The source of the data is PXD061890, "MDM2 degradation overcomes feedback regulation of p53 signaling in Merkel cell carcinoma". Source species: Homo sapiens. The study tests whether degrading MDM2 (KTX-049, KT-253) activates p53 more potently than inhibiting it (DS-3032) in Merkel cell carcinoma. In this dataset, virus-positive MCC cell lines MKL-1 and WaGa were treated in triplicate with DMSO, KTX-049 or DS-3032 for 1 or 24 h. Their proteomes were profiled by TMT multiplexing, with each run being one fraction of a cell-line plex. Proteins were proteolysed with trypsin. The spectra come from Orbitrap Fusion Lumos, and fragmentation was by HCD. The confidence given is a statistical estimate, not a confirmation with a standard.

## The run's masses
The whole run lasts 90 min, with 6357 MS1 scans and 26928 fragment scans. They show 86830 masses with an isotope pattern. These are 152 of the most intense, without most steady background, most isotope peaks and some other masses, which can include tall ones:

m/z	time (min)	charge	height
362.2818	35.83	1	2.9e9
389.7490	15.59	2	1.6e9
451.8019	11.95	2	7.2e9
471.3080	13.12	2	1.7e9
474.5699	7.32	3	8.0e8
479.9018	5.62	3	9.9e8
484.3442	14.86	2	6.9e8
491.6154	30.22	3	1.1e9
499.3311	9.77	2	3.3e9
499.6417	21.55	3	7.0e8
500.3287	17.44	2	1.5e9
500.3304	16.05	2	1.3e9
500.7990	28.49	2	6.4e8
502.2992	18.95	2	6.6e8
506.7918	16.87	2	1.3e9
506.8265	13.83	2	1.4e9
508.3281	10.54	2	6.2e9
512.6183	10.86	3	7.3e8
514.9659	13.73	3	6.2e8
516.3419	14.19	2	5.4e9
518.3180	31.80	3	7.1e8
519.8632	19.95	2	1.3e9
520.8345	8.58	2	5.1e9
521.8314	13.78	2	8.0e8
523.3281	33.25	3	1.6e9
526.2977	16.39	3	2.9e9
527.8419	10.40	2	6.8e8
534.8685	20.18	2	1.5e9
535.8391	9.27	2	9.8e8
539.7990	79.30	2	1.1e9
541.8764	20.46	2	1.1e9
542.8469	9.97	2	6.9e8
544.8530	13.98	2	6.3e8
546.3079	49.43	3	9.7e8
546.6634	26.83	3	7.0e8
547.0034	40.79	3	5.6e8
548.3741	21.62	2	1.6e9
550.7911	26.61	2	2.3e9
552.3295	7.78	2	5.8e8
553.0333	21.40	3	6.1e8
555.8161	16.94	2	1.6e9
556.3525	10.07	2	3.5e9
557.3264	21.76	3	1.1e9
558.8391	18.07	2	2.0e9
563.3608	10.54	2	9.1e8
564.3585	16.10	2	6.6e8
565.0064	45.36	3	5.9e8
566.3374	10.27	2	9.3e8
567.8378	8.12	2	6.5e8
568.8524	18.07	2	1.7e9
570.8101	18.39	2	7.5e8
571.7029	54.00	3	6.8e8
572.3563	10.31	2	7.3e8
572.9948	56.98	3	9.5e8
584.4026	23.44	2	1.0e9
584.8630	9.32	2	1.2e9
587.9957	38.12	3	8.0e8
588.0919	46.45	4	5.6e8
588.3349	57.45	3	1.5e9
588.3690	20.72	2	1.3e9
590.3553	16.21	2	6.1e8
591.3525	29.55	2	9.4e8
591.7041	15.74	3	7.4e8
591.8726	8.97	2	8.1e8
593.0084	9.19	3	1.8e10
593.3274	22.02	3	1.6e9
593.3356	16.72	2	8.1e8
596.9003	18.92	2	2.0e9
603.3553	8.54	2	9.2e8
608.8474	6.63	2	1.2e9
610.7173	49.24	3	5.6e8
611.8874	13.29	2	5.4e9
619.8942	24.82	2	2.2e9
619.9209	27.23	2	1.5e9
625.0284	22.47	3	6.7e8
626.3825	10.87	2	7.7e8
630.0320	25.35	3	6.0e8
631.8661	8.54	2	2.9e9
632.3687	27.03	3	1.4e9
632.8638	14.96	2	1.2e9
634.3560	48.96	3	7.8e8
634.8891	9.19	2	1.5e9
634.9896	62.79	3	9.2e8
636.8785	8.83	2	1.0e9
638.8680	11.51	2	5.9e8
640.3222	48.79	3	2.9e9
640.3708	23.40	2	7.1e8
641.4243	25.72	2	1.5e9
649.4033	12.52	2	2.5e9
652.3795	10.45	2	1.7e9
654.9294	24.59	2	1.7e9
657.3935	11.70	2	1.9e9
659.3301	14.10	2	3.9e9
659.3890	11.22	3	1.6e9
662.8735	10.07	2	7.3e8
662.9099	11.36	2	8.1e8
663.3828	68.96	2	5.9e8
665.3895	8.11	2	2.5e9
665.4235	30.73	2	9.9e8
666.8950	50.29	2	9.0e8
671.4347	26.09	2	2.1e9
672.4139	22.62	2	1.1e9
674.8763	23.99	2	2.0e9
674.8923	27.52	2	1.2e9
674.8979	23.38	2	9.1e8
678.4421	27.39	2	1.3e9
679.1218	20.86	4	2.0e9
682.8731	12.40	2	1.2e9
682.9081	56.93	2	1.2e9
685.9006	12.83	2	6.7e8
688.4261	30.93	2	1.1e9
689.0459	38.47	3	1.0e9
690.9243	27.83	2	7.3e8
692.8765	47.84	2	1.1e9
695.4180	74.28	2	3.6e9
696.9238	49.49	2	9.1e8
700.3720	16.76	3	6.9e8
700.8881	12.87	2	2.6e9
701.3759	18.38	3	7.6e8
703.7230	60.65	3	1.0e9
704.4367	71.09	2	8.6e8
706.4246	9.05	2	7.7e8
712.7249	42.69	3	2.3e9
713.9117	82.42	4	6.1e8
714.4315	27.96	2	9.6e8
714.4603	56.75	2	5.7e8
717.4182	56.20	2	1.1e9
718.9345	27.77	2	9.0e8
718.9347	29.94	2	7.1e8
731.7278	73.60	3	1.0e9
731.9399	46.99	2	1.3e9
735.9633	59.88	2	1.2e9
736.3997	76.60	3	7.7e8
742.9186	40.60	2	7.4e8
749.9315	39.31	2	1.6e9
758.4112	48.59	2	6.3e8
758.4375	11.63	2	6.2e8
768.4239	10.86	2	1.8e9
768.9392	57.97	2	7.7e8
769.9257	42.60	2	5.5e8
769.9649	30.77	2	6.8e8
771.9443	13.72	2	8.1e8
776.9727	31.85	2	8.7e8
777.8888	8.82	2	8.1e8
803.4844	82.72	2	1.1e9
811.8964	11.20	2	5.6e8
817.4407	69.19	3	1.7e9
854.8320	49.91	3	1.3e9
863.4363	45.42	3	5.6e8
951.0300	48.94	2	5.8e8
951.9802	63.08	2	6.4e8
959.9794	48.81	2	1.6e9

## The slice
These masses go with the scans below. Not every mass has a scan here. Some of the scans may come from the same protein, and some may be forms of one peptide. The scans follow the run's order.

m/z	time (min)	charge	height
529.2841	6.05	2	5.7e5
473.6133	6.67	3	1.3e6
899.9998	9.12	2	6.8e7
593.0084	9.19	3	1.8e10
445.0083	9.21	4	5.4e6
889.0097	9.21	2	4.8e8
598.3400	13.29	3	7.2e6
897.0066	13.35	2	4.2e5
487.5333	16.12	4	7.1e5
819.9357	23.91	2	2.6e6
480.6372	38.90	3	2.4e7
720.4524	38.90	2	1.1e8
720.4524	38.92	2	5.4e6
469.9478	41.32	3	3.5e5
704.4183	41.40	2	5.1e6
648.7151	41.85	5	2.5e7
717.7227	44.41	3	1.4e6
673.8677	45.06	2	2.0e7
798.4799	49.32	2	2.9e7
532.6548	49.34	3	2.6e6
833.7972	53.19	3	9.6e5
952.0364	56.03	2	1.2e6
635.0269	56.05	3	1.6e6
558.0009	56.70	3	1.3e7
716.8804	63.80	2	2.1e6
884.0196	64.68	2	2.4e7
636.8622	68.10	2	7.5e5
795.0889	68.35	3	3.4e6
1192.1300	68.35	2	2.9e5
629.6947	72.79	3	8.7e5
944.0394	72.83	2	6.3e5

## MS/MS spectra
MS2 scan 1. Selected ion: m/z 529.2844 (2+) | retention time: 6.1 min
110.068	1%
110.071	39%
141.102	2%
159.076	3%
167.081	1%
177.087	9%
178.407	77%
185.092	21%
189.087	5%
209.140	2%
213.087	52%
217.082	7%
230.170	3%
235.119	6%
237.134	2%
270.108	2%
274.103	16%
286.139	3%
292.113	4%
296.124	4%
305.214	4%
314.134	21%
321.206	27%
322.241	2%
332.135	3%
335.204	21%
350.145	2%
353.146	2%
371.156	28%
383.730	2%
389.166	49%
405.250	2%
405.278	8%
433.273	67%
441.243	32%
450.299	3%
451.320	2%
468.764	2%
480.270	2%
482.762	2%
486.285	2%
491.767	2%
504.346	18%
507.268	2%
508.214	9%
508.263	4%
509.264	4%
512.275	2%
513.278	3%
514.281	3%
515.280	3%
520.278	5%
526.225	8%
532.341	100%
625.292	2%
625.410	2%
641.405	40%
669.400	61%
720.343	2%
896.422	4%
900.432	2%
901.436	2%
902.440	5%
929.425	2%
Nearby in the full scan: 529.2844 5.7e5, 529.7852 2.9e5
Possible peptides:
1) (+304.21)-QVHPDTG [near certain, 99%]
Fragment annotation: immonium H at 110.071, y(2)-H2O at 159.076, y(2) at 177.087, internal PD-CO at 185.092, internal DT-CO at 189.087, internal VH-CO at 209.140, internal PD at 213.087, internal DT at 217.082, internal HP at 235.119, internal VH at 237.134, y(3)-H2O at 274.103, y(3) at 292.113, internal PDT-H2O at 296.124, cleaved tag at 305.214, internal PDT at 314.134, internal HPD at 350.145, y(4)-H2O at 371.156, b(4)(2+) at 383.730, y(4) at 389.166, a(1) at 405.278, b(1) at 433.273, b(5)(2+) at 441.243, b(6)-H2O(2+) at 482.762, b(6)(2+) at 491.767, a(2) at 504.346, y(5)-H2O at 508.214, precursor-H2O(2+) at 520.278, y(5) at 526.225, b(2) at 532.341, y(6) at 625.292, a(3) at 641.405, b(3) at 669.400

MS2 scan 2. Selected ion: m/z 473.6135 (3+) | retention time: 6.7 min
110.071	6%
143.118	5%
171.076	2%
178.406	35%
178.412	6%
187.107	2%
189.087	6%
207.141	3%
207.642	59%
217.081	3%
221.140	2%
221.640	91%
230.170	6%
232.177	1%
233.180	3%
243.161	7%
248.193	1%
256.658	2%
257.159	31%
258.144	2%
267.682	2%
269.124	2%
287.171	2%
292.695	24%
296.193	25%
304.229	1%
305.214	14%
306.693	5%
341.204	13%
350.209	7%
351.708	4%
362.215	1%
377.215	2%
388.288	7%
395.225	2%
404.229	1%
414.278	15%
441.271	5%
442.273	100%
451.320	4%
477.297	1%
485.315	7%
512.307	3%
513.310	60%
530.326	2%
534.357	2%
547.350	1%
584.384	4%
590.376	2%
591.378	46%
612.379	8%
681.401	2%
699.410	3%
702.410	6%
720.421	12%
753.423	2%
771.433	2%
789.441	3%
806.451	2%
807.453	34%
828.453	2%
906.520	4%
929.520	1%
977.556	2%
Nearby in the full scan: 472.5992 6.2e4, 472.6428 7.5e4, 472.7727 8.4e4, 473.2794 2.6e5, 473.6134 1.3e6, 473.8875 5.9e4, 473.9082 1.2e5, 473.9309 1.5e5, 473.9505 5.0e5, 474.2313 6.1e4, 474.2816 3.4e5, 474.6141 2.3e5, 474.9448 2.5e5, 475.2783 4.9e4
Possible peptides:
1) (+304.21)-HAVSEGT(-18.01)K(+304.21) [very likely, 90%]
Fragment annotation: immonium H at 110.071, internal VS at 187.107, internal SE-CO at 189.087, internal SE at 217.081, b(1)(2+) at 221.640, b(2)(2+) at 257.159, internal AVS at 258.144, y(2)(2+) at 267.682, y(3)(2+) at 296.193, cleaved tag at 305.214, b(3)(2+) at 306.693, b(4)-H2O(2+) at 341.204, b(4)(2+) at 350.209, y(4)-H2O(2+) at 351.708, y(5)-H2O(2+) at 395.225, y(5)(2+) at 404.229, a(1) at 414.278, b(1) at 442.273, y(1) at 451.320, a(2) at 485.315, b(2) at 513.310, y(2) at 534.357, a(3) at 584.384, y(3) at 591.378, b(3) at 612.379, b(4)-H2O at 681.401, b(4) at 699.410, y(4)-H2O at 702.410, y(4) at 720.421, y(5)-H2O at 789.441, y(5) at 807.453, b(5) at 828.453, y(6) at 906.520, y(7) at 977.556

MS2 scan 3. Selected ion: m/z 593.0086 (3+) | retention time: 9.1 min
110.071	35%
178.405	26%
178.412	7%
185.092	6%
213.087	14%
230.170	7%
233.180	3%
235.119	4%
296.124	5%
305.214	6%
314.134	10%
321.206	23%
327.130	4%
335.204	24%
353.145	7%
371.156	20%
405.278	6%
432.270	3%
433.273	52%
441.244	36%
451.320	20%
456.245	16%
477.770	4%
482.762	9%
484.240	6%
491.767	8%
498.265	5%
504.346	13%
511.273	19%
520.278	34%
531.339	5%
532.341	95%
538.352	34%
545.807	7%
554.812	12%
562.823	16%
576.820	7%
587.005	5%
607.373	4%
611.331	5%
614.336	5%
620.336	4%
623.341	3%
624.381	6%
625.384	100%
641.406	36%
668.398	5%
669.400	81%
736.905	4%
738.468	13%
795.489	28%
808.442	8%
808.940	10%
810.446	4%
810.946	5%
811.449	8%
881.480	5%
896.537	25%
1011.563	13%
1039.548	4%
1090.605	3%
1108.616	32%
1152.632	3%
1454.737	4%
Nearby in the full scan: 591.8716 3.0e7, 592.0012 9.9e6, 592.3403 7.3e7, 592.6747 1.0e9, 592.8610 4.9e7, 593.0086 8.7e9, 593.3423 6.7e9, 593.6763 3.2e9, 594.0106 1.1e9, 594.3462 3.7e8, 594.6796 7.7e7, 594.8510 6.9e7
Compared with scan 1, the neutral mass is about 719.45 Da heavier. Recurring here: that scan's b(1), b(2), b(3), b(5)(2+) and b(6)(2+). Moved by the same mass: that scan's y(2) to 896.537 (y(6) here), y(3) to 1011.563 (y(7) here), y(4) to 1108.616 (y(8) here).
Possible peptides:
1) (+304.21)-QVHPDTGISSK(+304.21) [near certain, 99%]
Fragment annotation: immonium H at 110.071, internal PD-CO at 185.092, internal PD at 213.087, internal HP at 235.119, internal PDT-H2O at 296.124, cleaved tag at 305.214, internal PDT at 314.134, b(3)(2+) at 335.204, internal PDTG at 371.156, a(1) at 405.278, b(1) at 433.273, b(5)(2+) at 441.244, y(1) at 451.320, b(6)-H2O(2+) at 482.762, internal PDTGI at 484.240, b(6)(2+) at 491.767, a(2) at 504.346, b(7)-H2O(2+) at 511.273, b(7)(2+) at 520.278, b(2) at 532.341, y(2) at 538.352, y(8)-H2O(2+) at 545.807, y(8)(2+) at 554.812, b(8)(2+) at 576.820, precursor-H2O(3+) at 587.005, y(3)-H2O at 607.373, b(9)-H2O(2+) at 611.331, y(9)-H2O(2+) at 614.336, b(9)(2+) at 620.336, y(9)(2+) at 623.341, y(3) at 625.384, a(3) at 641.406, b(3) at 669.400, y(4) at 738.468, y(5) at 795.489, b(5) at 881.480, y(6) at 896.537, y(7) at 1011.563, b(7) at 1039.548, y(8)-H2O at 1090.605, y(8) at 1108.616, b(8) at 1152.632

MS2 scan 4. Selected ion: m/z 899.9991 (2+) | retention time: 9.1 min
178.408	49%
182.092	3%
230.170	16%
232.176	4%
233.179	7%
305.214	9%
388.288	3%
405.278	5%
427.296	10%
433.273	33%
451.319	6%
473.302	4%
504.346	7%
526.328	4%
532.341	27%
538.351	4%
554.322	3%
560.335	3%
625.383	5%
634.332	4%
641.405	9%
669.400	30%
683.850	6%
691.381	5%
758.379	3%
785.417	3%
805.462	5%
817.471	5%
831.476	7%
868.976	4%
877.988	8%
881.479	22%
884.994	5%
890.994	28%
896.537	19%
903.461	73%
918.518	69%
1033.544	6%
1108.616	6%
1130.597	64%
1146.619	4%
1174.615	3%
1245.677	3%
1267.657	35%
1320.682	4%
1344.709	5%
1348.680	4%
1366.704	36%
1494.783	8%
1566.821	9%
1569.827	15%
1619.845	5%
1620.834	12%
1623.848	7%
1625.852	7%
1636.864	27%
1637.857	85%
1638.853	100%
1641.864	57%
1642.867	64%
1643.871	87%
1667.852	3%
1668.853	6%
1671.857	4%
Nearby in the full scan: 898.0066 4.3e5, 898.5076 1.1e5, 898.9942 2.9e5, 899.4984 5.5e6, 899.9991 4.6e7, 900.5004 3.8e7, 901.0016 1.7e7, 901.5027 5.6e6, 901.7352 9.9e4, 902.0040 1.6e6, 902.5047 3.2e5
Compared with scan 3, this peptide measures about 21.98 Da heavier. The peaks in common include that scan's b(1), b(2), b(3), y(1), y(2), y(3) and y(6). Moved by the same mass, divided by the ion's charge: that scan's b(5) to 903.461, b(8) to 1174.615, y(7) to 1033.544, y(8) to 1130.597, y(9)(2+) to 634.332.
Possible peptides:
1) (+304.21)-QVHPDTGISSK(+304.21) plus a sodium ion in place of a proton (+21.982 Da), site not determined [very likely, 90%]
Fragment annotation: cleaved tag at 305.214, a(1) at 405.278, b(1) at 433.273, y(1) at 451.319, a(2) at 504.346, b(2) at 532.341, y(2) at 538.351, y(3) at 625.383, y(9)(2+) at 634.332, a(3) at 641.405, b(3) at 669.400, precursor-H2O(2+) at 890.994, y(6) at 896.537, b(5) at 903.461, y(7) at 1033.544, y(8) at 1130.597, a(8) at 1146.619, b(8) at 1174.615, y(9) at 1267.657, a(10) at 1320.682, b(10) at 1348.680

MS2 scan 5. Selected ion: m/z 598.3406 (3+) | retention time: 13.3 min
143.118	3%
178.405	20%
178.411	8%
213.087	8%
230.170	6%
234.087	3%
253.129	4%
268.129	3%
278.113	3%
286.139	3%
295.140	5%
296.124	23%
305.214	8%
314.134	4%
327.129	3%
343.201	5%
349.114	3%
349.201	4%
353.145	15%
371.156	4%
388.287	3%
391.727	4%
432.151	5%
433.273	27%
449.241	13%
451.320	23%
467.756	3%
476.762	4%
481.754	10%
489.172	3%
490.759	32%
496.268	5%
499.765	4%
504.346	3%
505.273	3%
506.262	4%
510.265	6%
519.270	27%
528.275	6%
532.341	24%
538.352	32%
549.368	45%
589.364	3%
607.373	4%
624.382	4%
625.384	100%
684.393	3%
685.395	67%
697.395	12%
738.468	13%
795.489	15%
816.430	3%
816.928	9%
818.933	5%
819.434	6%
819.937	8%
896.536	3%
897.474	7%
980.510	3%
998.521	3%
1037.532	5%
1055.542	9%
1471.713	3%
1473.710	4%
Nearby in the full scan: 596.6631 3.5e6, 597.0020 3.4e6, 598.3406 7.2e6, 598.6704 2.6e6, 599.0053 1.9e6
Against scan 3, the neutral mass is about 16.00 Da heavier. The peaks in common include that scan's b(1), b(2), y(1), y(2), y(3), y(4), y(5) and y(6). Shifted by that mass, divided by the ion's charge: that scan's b(3) to 685.395, b(3)(2+) to 343.201, b(5) to 897.474, b(5)(2+) to 449.241, b(6)(2+) to 499.765.
Possible peptides:
1) (+304.21)-QVH(+15.99)PDTGISSK(+304.21) [very likely, 90%]
Fragment annotation: internal PD at 213.087, internal VH(+15.99) at 253.129, internal PDT-H2O at 296.124, cleaved tag at 305.214, internal PDT at 314.134, b(3)(2+) at 343.201, internal PDTG at 371.156, b(4)(2+) at 391.727, b(1) at 433.273, b(5)(2+) at 449.241, y(1) at 451.320, b(6)-H2O(2+) at 490.759, b(6)(2+) at 499.765, a(2) at 504.346, b(7)-H2O(2+) at 519.270, b(7)(2+) at 528.275, b(2) at 532.341, y(2) at 538.352, y(3)-H2O at 607.373, y(3) at 625.384, b(3) at 685.395, y(4) at 738.468, y(5) at 795.489, y(6) at 896.536, b(5) at 897.474, b(6)-H2O at 980.510, b(6) at 998.521, b(7)-H2O at 1037.532, b(7) at 1055.542

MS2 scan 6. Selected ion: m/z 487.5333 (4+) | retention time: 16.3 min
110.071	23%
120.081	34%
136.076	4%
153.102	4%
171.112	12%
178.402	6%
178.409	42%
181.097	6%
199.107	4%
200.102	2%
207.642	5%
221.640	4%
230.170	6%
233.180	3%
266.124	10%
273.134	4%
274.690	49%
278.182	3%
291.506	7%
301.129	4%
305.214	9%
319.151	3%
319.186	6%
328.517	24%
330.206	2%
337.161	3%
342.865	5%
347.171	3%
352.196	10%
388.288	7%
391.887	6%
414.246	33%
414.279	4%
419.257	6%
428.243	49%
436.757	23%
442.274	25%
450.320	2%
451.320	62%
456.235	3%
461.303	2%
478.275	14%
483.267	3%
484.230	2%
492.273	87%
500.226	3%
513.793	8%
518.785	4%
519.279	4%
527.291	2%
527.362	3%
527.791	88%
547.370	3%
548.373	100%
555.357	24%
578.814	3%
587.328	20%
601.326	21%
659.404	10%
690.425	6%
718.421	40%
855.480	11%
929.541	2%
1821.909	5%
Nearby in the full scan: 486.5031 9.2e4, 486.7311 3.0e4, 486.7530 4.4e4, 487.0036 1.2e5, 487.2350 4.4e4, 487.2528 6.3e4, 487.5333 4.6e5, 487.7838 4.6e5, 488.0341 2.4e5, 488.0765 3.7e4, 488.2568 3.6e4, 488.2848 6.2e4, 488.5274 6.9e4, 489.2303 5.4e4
Possible peptides:
1) (+304.21)-HLYHQAFPTPK(+304.21) [near certain, 99%]
Fragment annotation: immonium H at 110.071, immonium F at 120.081, immonium Y at 136.076, internal PT-CO at 171.112, internal PT-H2O at 181.097, internal PT at 199.107, internal QA at 200.102, b(1)(2+) at 221.640, internal HQ at 266.124, internal YH-CO at 273.134, y(2)(2+) at 274.690, b(2)(2+) at 278.182, internal YH at 301.129, cleaved tag at 305.214, b(5)(3+) at 328.517, internal HQA at 337.161, internal QAF at 347.171, b(6)(3+) at 352.196, a(1) at 414.279, b(4)(2+) at 428.243, b(1) at 442.274, y(1) at 451.320, internal HQAF at 484.230, b(5)(2+) at 492.273, internal YHQA at 500.226, b(6)-H2O(2+) at 518.785, b(6)-NH3(2+) at 519.279, a(2) at 527.362, b(6)(2+) at 527.791, y(2) at 548.373, b(2) at 555.357, b(7)(2+) at 601.326, a(3) at 690.425, b(3) at 718.421, b(4) at 855.480

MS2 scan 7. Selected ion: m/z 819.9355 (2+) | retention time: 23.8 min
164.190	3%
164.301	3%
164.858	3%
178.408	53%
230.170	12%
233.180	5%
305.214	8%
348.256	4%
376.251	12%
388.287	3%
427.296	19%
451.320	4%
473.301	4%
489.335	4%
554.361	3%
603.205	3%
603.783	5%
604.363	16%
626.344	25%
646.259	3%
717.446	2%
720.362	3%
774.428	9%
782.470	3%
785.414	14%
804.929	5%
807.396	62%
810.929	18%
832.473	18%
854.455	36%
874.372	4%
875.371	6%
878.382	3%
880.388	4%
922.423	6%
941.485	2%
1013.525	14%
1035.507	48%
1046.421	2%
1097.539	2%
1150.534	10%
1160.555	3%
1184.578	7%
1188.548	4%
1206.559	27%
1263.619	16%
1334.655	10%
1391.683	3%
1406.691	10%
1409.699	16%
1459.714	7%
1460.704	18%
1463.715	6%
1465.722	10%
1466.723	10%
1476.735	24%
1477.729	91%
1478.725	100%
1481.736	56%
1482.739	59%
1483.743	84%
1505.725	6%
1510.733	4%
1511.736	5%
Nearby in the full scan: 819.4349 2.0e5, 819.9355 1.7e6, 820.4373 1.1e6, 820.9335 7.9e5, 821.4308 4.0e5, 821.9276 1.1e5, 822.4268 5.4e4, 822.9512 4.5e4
Possible peptides: unassigned

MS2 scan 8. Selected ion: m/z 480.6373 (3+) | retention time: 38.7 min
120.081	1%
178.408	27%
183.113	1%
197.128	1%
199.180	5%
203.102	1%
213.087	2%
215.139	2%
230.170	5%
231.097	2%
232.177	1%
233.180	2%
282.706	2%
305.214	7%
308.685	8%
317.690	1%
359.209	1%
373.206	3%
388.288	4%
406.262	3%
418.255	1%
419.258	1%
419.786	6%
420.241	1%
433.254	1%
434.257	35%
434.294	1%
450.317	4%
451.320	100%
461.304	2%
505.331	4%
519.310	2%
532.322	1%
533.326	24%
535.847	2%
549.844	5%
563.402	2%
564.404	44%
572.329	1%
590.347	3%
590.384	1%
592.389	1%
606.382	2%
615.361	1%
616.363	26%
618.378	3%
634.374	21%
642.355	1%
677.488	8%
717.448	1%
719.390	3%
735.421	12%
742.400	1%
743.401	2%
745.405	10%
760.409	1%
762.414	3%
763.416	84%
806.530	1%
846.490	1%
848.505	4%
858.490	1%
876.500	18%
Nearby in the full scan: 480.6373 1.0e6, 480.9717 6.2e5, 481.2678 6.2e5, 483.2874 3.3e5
Possible peptides:
1) (+304.21)-EVTELIK(+304.21) [near certain, 98%]
Fragment annotation: internal TE-CO at 203.102, internal TE-H2O at 213.087, internal TE at 231.097, y(2)(2+) at 282.706, cleaved tag at 305.214, a(1) at 406.262, b(1) at 434.257, y(1)-NH3 at 434.294, y(1) at 451.320, a(2) at 505.331, b(2) at 533.326, y(2) at 564.404, a(3) at 606.382, b(3)-H2O at 616.363, b(3) at 634.374, y(3) at 677.488, a(4) at 735.421, b(4)-H2O at 745.405, b(4) at 763.416, y(4) at 806.530, a(5) at 848.505, b(5)-H2O at 858.490, b(5) at 876.500

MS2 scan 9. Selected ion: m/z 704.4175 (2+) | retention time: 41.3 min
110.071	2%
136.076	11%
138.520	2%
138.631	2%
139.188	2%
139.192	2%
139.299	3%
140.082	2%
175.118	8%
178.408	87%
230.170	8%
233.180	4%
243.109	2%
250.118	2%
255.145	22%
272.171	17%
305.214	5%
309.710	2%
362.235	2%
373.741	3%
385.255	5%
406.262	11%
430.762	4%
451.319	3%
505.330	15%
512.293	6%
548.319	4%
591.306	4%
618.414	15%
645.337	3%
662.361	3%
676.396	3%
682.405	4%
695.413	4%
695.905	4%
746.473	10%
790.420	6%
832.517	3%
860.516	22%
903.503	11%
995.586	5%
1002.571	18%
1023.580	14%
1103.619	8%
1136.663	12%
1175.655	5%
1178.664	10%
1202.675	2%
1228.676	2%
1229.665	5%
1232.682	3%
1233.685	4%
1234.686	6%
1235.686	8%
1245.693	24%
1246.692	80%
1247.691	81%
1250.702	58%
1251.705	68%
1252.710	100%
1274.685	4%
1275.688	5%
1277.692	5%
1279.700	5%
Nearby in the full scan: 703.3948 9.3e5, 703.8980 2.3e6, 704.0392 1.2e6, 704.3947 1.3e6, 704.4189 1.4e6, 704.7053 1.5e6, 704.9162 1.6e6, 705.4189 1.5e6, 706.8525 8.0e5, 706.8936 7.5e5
Possible peptides:
1) (+304.21)-TVLQNYLPR [near certain, 99%]
Fragment annotation: immonium Y at 136.076, y(1) at 175.118, y(2)-NH3 at 255.145, y(2) at 272.171, cleaved tag at 305.214, y(3) at 385.255, b(1) at 406.262, b(2) at 505.330, y(4) at 548.319, b(3) at 618.414, y(5)-NH3 at 645.337, y(5) at 662.361, precursor-H2O(2+) at 695.413, precursor-NH3(2+) at 695.905, b(4) at 746.473, y(6) at 790.420, a(5) at 832.517, b(5) at 860.516, y(7) at 903.503, a(6) at 995.586, y(8) at 1002.571, b(6) at 1023.580, b(7) at 1136.663

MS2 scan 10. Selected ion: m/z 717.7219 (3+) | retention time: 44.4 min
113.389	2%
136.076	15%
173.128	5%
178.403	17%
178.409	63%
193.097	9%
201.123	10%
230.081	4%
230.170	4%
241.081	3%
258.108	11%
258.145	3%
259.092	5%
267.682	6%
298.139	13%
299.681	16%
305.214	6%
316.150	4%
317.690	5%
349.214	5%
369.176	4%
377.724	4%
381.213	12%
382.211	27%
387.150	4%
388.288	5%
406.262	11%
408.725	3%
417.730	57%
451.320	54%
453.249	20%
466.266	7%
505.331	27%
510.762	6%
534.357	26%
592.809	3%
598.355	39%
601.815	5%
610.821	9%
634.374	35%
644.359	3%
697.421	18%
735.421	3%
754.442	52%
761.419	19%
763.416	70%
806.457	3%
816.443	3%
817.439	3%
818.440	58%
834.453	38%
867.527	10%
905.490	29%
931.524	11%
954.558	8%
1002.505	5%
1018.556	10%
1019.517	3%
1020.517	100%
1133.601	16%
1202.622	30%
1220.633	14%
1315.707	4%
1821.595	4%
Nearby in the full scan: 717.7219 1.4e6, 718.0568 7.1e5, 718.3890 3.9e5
Possible peptides:
1) (+304.21)-TVEEAADLSLGYM(+15.99)K(+304.21) [near certain, 99%]
Fragment annotation: immonium Y at 136.076, internal LS-CO at 173.128, internal LS at 201.123, internal EE-H2O at 241.081, internal AAD at 258.108, internal SLG at 258.145, internal EE at 259.092, y(2)-CH4SO(2+) at 267.682, internal DLS-H2O at 298.139, y(2)(2+) at 299.681, cleaved tag at 305.214, internal DLS at 316.150, y(3)-CH4SO(2+) at 349.214, y(3)(2+) at 381.213, internal EAAD at 387.150, b(1) at 406.262, y(1) at 451.320, y(5)(2+) at 466.266, b(2) at 505.331, y(2)-CH4SO at 534.357, y(2) at 598.355, b(3) at 634.374, y(3)-CH4SO at 697.421, a(4) at 735.421, y(4)-CH4SO at 754.442, y(3) at 761.419, b(4) at 763.416, a(5) at 806.457, b(5)-H2O at 816.443, y(4) at 818.440, b(5) at 834.453, y(5)-CH4SO at 867.527, b(6) at 905.490, y(5) at 931.524, y(6)-CH4SO at 954.558, b(7)-H2O at 1002.505, y(6) at 1018.556, b(7) at 1020.517, b(8) at 1133.601, b(9)-H2O at 1202.622, b(9) at 1220.633, b(10)-H2O at 1315.707

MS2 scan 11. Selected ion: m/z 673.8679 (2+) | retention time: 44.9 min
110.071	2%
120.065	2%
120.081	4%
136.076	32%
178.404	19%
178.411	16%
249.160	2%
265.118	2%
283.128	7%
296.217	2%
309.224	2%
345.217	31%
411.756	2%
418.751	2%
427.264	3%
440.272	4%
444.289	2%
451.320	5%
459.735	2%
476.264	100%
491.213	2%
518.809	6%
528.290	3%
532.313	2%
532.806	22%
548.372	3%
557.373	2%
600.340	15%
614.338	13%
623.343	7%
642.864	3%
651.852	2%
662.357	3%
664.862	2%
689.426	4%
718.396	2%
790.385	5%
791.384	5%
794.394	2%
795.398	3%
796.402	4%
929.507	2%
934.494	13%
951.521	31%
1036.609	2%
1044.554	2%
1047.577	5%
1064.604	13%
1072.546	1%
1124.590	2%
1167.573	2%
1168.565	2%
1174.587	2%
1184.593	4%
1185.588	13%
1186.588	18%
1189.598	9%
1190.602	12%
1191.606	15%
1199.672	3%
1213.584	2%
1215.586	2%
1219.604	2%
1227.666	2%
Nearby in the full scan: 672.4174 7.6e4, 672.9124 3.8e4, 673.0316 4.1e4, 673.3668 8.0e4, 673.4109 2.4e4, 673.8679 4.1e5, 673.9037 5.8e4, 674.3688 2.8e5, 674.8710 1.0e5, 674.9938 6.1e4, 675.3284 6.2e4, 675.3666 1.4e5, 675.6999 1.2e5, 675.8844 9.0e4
Possible peptides:
1) (+304.21)-RIDFDLYT [near certain, 98%]
Fragment annotation: y(1) at 120.065, immonium F at 120.081, immonium Y at 136.076, y(2)-H2O at 265.118, y(2) at 283.128, b(4)(2+) at 418.751, b(5)(2+) at 476.264, internal IDFD at 491.213, b(6)(2+) at 532.806, b(2)-NH3 at 557.373, b(7)(2+) at 614.338, precursor-H2O(2+) at 664.862, b(3) at 689.426, b(5)-NH3 at 934.494, b(5) at 951.521, a(6) at 1036.609, b(6)-NH3 at 1047.577, b(6) at 1064.604, a(7) at 1199.672, b(7) at 1227.666

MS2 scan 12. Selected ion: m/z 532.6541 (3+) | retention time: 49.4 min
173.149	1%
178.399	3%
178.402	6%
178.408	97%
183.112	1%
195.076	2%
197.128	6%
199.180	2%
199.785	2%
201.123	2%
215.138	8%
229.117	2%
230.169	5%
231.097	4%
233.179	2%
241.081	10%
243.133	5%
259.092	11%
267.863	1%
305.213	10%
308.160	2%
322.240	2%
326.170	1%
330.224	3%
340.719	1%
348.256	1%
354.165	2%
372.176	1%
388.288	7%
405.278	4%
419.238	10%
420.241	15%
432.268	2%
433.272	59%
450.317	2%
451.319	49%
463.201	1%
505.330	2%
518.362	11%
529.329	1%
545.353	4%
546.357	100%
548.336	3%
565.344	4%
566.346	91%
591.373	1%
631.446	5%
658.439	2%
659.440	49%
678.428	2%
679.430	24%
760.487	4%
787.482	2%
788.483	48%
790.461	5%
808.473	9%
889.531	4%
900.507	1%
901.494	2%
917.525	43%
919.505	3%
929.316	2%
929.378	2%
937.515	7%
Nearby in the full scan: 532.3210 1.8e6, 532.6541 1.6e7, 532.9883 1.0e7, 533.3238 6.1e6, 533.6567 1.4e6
Possible peptides:
1) (+304.21)-QLLEELDK(+304.21) [near certain, 99%]
Fragment annotation: internal LD-CO at 201.123, internal LE-CO at 215.138, internal LD at 229.117, internal EE-CO at 231.097, internal EE-H2O at 241.081, internal LE at 243.133, internal EE at 259.092, cleaved tag at 305.213, internal LEE-H2O at 354.165, internal LEE at 372.176, a(1) at 405.278, b(1) at 433.272, y(1) at 451.319, a(2) at 518.362, b(2)-NH3 at 529.329, b(2) at 546.357, y(2)-H2O at 548.336, y(2) at 566.346, a(3) at 631.446, b(3) at 659.440, y(3) at 679.430, a(4) at 760.487, b(4) at 788.483, y(4)-H2O at 790.461, y(4) at 808.473, a(5) at 889.531, b(5)-NH3 at 900.507, b(5) at 917.525, y(5)-H2O at 919.505, y(5) at 937.515

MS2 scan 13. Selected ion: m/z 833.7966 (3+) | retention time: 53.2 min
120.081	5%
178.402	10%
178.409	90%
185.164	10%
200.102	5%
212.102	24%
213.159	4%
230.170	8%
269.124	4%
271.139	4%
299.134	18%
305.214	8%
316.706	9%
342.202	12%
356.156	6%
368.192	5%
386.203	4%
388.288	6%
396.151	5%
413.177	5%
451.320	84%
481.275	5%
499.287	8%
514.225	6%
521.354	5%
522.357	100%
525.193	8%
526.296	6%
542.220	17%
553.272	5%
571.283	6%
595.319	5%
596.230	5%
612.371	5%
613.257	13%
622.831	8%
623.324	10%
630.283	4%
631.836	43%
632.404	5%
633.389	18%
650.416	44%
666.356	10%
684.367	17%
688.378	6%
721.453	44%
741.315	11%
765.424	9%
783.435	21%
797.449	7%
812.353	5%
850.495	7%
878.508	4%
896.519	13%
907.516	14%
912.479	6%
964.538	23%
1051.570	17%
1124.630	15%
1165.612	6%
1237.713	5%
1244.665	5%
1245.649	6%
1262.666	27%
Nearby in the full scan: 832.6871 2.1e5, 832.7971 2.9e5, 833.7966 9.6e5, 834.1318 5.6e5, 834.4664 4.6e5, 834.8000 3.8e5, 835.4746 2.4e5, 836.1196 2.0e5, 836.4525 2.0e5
Possible peptides:
1) LVGQGASAVLLDLPNSGGEAQAK(+304.21) [near certain, 99%]
Fragment annotation: a(2) at 185.164, internal AQ at 200.102, internal PN at 212.102, b(2) at 213.159, internal AQA at 271.139, internal PNS at 299.134, cleaved tag at 305.214, internal LLD at 342.202, internal PNSG at 356.156, internal PNSGG at 413.177, y(1) at 451.320, y(2) at 522.357, b(6) at 526.296, internal PNSGGE at 542.220, b(7)-H2O at 595.319, y(10)-H2O(2+) at 622.831, y(10)-NH3(2+) at 623.324, y(10)(2+) at 631.836, y(3)-H2O at 632.404, y(3)-NH3 at 633.389, y(3) at 650.416, b(8)-H2O at 666.356, b(8) at 684.367, y(11)(2+) at 688.378, y(4) at 721.453, b(9)-H2O at 765.424, b(9) at 783.435, y(5) at 850.495, b(10)-H2O at 878.508, b(10) at 896.519, y(6) at 907.516, y(7) at 964.538, y(8) at 1051.570, b(12) at 1124.630, y(9) at 1165.612, b(13) at 1237.713, y(10)-H2O at 1244.665, y(10)-NH3 at 1245.649, y(10) at 1262.666

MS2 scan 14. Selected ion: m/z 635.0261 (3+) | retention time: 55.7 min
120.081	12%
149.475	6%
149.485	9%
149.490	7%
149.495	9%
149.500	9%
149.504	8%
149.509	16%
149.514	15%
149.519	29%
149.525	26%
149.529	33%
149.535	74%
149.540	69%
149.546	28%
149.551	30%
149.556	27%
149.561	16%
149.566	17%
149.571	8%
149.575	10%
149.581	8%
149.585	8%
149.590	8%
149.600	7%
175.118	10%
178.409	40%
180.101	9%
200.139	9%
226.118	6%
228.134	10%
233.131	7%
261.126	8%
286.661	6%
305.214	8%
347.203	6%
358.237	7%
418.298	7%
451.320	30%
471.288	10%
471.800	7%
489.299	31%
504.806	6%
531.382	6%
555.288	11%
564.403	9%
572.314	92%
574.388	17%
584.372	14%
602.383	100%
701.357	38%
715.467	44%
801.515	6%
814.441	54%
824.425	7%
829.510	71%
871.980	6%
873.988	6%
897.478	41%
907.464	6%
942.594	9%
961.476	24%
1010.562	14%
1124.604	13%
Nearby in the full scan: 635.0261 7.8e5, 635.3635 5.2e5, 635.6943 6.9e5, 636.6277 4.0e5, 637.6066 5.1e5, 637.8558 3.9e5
Possible peptides:
1) (+304.21)-PSLINIM(+15.99)IEPQATR [near certain, 99%]
Fragment annotation: y(1) at 175.118, internal IN-CO at 200.139, internal PQ at 226.118, internal IN at 228.134, internal IM(+15.99)-CO at 233.131, internal IM(+15.99) at 261.126, y(5)(2+) at 286.661, cleaved tag at 305.214, y(3) at 347.203, b(2)-H2O at 471.288, b(2) at 489.299, y(5)-NH3 at 555.288, y(5) at 572.314, a(3) at 574.388, b(3)-H2O at 584.372, b(3) at 602.383, y(6) at 701.357, b(4) at 715.467, a(5) at 801.515, y(7) at 814.441, b(5) at 829.510, y(8)-CH4SO at 897.478, b(6) at 942.594, y(8) at 961.476, y(9)-CH4SO at 1010.562, y(10)-CH4SO at 1124.604

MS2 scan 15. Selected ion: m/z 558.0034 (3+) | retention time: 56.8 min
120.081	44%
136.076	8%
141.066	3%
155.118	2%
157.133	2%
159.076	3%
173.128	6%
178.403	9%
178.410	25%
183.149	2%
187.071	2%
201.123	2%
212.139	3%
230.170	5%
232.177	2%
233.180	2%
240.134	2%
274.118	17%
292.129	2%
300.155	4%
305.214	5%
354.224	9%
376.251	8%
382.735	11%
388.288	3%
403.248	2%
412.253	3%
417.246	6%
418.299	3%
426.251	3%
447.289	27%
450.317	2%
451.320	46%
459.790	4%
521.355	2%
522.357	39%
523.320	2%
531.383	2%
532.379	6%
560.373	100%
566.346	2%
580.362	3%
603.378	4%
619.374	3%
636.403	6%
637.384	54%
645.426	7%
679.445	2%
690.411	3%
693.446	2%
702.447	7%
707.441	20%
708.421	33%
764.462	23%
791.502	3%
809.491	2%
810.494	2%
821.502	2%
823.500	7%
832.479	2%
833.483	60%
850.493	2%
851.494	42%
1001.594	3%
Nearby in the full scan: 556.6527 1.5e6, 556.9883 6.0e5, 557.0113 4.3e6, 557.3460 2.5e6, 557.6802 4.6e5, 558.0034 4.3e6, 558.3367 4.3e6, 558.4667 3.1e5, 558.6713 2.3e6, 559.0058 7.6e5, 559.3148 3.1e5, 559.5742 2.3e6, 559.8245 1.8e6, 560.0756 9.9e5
Possible peptides:
1) (+304.21)-AALFGSLADAK(+304.21) [near certain, 99%]
Fragment annotation: immonium F at 120.081, internal AD-CO at 159.076, internal SL-CO at 173.128, internal AD at 187.071, internal SL at 201.123, internal FGS-H2O at 274.118, internal FGS at 292.129, internal LAD at 300.155, cleaved tag at 305.214, b(1) at 376.251, b(2) at 447.289, y(1) at 451.320, y(2) at 522.357, a(3) at 532.379, b(3) at 560.373, y(3)-H2O at 619.374, y(3) at 637.384, a(4) at 679.445, y(4)-H2O at 690.411, b(4) at 707.441, y(4) at 708.421, b(5) at 764.462, y(5) at 821.502, a(6) at 823.500, b(6)-H2O at 833.483, b(6) at 851.494

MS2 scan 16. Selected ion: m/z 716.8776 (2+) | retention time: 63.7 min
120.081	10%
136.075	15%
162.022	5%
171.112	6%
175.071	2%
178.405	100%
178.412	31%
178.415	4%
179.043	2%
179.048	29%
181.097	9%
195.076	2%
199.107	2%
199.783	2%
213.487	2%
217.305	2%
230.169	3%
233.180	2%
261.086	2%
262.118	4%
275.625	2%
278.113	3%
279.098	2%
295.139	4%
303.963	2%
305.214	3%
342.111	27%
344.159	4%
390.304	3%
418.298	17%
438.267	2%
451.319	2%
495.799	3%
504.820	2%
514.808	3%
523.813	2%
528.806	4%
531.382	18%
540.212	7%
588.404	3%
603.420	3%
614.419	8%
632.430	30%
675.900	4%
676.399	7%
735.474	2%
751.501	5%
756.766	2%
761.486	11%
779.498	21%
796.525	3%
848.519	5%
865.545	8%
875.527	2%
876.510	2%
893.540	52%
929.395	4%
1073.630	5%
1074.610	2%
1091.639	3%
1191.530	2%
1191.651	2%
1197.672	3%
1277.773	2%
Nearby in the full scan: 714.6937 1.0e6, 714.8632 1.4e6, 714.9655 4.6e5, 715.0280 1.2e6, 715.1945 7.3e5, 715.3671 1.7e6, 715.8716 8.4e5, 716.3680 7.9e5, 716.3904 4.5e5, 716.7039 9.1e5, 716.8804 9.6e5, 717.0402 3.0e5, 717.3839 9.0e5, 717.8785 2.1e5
Possible peptides:
1) (+304.21)-LLTFNPTYC(+57.02) [near certain, 99%]
Fragment annotation: immonium F at 120.081, immonium Y at 136.075, internal PT-CO at 171.112, y(1) at 179.048, internal PT-H2O at 181.097, internal PT at 199.107, internal FN at 262.118, cleaved tag at 305.214, y(2) at 342.111, a(1) at 390.304, b(1) at 418.298, b(2) at 531.382, y(4) at 540.212, b(3)-H2O at 614.419, b(3) at 632.430, a(4) at 751.501, b(4)-H2O at 761.486, b(4) at 779.498, a(5) at 865.545, b(5)-H2O at 875.527, b(5)-NH3 at 876.510, b(5) at 893.540, b(7)-H2O at 1073.630, b(7)-NH3 at 1074.610, b(7) at 1091.639

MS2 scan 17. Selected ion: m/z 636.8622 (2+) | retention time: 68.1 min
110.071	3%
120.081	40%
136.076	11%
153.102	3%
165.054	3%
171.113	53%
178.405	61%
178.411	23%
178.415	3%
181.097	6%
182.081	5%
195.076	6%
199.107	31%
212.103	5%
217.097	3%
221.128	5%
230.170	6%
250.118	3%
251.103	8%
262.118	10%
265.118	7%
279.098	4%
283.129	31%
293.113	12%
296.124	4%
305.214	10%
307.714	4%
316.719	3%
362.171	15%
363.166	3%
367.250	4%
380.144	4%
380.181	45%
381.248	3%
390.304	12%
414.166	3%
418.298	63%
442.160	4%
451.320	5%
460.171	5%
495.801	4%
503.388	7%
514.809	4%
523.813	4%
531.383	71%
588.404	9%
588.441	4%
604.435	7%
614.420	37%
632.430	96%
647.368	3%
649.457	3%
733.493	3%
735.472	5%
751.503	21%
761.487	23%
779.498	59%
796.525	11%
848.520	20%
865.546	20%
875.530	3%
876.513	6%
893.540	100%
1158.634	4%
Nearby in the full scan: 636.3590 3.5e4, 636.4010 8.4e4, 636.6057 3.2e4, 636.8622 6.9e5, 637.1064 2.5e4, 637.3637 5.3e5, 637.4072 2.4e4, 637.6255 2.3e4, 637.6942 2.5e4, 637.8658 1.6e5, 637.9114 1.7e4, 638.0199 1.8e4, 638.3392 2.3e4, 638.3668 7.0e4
Relative to scan 16, this peptide measures about 160.03 Da lighter. Recurring here: scan 16's b(1), b(2), b(3), b(4) and b(5). Shifted by that mass: that scan's y(2) to 182.081 (y(1) here), y(4) to 380.181 (y(3) here).
Possible peptides:
1) (+304.21)-LLTFNPTY [near certain, 99%]
Fragment annotation: immonium F at 120.081, immonium Y at 136.076, internal PT-CO at 171.113, internal PT-H2O at 181.097, y(1) at 182.081, internal PT at 199.107, internal NP at 212.103, internal FN at 262.118, y(2)-H2O at 265.118, y(2) at 283.129, cleaved tag at 305.214, y(3)-H2O at 362.171, internal TFN at 363.166, y(3) at 380.181, a(1) at 390.304, b(1) at 418.298, a(2) at 503.388, b(2) at 531.383, a(3) at 604.435, b(3)-H2O at 614.420, b(3) at 632.430, a(4) at 751.503, b(4)-H2O at 761.487, b(4) at 779.498, a(5) at 865.546, b(5)-H2O at 875.530, b(5)-NH3 at 876.513, b(5) at 893.540

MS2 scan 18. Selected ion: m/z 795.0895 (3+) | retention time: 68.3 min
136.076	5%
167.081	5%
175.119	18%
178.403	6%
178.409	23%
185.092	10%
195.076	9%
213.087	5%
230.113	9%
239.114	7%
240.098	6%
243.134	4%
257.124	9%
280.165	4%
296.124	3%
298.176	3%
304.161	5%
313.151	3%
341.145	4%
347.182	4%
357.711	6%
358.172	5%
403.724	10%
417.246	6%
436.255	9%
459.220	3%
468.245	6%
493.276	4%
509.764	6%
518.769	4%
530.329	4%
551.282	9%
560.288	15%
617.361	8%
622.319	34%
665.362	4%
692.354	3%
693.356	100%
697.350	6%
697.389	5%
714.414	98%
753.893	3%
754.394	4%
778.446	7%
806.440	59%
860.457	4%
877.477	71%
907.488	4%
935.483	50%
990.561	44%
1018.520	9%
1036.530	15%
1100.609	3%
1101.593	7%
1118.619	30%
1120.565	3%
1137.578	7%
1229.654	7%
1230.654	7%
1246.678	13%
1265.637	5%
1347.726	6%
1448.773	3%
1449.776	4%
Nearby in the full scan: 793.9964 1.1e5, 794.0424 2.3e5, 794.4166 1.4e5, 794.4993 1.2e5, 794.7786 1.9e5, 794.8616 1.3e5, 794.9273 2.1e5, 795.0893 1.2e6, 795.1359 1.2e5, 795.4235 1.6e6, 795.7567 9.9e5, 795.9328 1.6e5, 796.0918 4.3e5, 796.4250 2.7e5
Possible peptides:
1) (+304.21)-MGEAIETTQQLYPSLLER [near certain, 99%]
Fragment annotation: immonium Y at 136.076, internal PS-H2O at 167.081, y(1) at 175.119, internal PS at 185.092, internal TQ at 230.113, internal IE at 243.134, internal QQ at 257.124, internal PSL-H2O at 280.165, internal PSL at 298.176, y(2) at 304.161, y(6)(2+) at 357.711, internal TQQ at 358.172, y(3) at 417.246, b(1) at 436.255, internal TTQQ at 459.220, b(2) at 493.276, y(4) at 530.329, y(5) at 617.361, b(3) at 622.319, y(11)-H2O(2+) at 665.362, b(4) at 693.356, y(6)-NH3 at 697.389, y(6) at 714.414, a(5) at 778.446, b(5) at 806.440, y(7)-NH3 at 860.457, y(7) at 877.477, a(6) at 907.488, b(6) at 935.483, y(8) at 990.561, b(7)-H2O at 1018.520, b(7) at 1036.530, y(9)-H2O at 1100.609, y(9)-NH3 at 1101.593, y(9) at 1118.619, b(8) at 1137.578, y(10)-NH3 at 1229.654, y(10)-NH3 isotope at 1230.654, y(10) at 1246.678, b(9) at 1265.637, y(11) at 1347.726, y(12) at 1448.773, y(12) isotope at 1449.776

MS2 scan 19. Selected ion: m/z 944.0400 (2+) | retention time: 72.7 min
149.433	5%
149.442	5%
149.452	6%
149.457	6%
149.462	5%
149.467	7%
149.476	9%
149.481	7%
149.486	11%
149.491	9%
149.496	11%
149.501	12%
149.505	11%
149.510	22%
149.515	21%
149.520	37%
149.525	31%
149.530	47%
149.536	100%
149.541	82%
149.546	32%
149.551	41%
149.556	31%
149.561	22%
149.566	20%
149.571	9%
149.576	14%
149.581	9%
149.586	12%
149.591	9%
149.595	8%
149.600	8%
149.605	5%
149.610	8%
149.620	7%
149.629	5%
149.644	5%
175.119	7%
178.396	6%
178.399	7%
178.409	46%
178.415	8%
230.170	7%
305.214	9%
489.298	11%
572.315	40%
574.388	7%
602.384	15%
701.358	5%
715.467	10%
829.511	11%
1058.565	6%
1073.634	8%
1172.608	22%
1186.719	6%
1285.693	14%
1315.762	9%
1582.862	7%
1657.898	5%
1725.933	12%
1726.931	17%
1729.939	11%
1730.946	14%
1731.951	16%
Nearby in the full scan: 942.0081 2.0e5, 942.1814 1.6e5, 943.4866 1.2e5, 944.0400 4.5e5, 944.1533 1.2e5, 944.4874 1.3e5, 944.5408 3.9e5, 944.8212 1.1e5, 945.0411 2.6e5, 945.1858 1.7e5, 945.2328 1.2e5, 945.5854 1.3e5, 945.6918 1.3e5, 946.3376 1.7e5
Relative to scan 14, the neutral mass is about 15.99 Da lighter. Shared peaks include scan 14's b(2), b(3), b(4), b(5), y(1), y(5) and y(6).
Possible peptides:
1) (+304.21)-PSLINIMIEPQATR [near certain, 99%]
Fragment annotation: y(1) at 175.119, cleaved tag at 305.214, b(2) at 489.298, y(5) at 572.315, a(3) at 574.388, b(3) at 602.384, y(6) at 701.358, b(4) at 715.467, b(5) at 829.511, y(9) at 1058.565, b(7) at 1073.634, y(10) at 1172.608, b(8) at 1186.719, y(11) at 1285.693, b(9) at 1315.762

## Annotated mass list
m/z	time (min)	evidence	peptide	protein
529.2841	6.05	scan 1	(+304.21)-QVHPDTG	H2BC14 (or a close relative)
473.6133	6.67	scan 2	(+304.21)-HAVSEGT(-18.01)K(+304.21)	H2BC14 (or a close relative)
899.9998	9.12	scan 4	(+304.21)-QVHPDTGISSK(+304.21), carrying a sodium ion in place of a proton (+21.982 Da) at an undetermined site	H2BC14 (or a close relative)
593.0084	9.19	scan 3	(+304.21)-QVHPDTGISSK(+304.21)	H2BC14 (or a close relative)
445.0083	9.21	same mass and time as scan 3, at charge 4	(+304.21)-QVHPDTGISSK(+304.21)	H2BC14 (or a close relative)
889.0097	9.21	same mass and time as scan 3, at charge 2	(+304.21)-QVHPDTGISSK(+304.21)	H2BC14 (or a close relative)
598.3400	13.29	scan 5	(+304.21)-QVH(+15.99)PDTGISSK(+304.21)	H2BC14 (or a close relative)
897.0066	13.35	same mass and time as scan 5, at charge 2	(+304.21)-QVH(+15.99)PDTGISSK(+304.21)	H2BC14 (or a close relative)
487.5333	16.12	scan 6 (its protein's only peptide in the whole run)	(+304.21)-HLYHQAFPTPK(+304.21)	ATL1 (rests on one peptide)
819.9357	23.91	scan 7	no label	-
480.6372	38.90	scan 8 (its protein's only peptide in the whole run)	(+304.21)-EVTELIK(+304.21)	GTF2A2 (rests on one peptide)
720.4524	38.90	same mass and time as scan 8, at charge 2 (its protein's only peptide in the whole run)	(+304.21)-EVTELIK(+304.21)	GTF2A2 (rests on one peptide)
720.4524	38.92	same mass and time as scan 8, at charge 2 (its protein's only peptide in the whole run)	(+304.21)-EVTELIK(+304.21)	GTF2A2 (rests on one peptide)
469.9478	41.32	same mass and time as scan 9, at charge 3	(+304.21)-TVLQNYLPR	HACL1
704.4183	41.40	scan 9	(+304.21)-TVLQNYLPR	HACL1
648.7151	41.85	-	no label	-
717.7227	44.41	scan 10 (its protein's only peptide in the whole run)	(+304.21)-TVEEAADLSLGYM(+15.99)K(+304.21)	ASRGL1 (rests on one peptide)
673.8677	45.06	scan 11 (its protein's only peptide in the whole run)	(+304.21)-RIDFDLYT	CD2BP2 (rests on one peptide)
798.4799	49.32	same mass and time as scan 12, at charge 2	(+304.21)-QLLEELDK(+304.21)	HACL1
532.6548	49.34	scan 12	(+304.21)-QLLEELDK(+304.21)	HACL1
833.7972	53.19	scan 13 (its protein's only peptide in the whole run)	LVGQGASAVLLDLPNSGGEAQAK(+304.21)	HSD17B10 (rests on one peptide)
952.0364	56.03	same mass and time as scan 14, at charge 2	(+304.21)-PSLINIM(+15.99)IEPQATR	HACL1
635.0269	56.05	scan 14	(+304.21)-PSLINIM(+15.99)IEPQATR	HACL1
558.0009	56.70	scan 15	(+304.21)-AALFGSLADAK(+304.21)	UBE4A
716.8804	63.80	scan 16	(+304.21)-LLTFNPTYC(+57.02)	UBE4A
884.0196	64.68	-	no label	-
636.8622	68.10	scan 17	(+304.21)-LLTFNPTY	UBE4A
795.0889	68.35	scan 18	(+304.21)-MGEAIETTQQLYPSLLER	RANBP9
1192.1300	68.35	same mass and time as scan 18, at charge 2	(+304.21)-MGEAIETTQQLYPSLLER	RANBP9
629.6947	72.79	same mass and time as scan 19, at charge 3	(+304.21)-PSLINIMIEPQATR	HACL1
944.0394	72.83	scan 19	(+304.21)-PSLINIMIEPQATR	HACL1

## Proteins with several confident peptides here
- Scans 1, 2, 3, 4 and 5: 3 peptides of Histone H2B type 1-M (H2BC14, Q99879). These scans cover residues 48-58 and 110-117 of its 126 residues. Each could also come from a close relative.
- Scans 9, 12, 14 and 19: 3 peptides of 2-hydroxyacyl-CoA lyase 1 (HACL1, Q9UJ83). These scans cover residues 331-338, 407-415 and 552-565 of its 578 residues.
- Scans 15, 16 and 17: 3 peptides of Ubiquitin conjugation factor E4 A (UBE4A, Q14139). These scans cover residues 16-26 and 457-465 of its 1066 residues.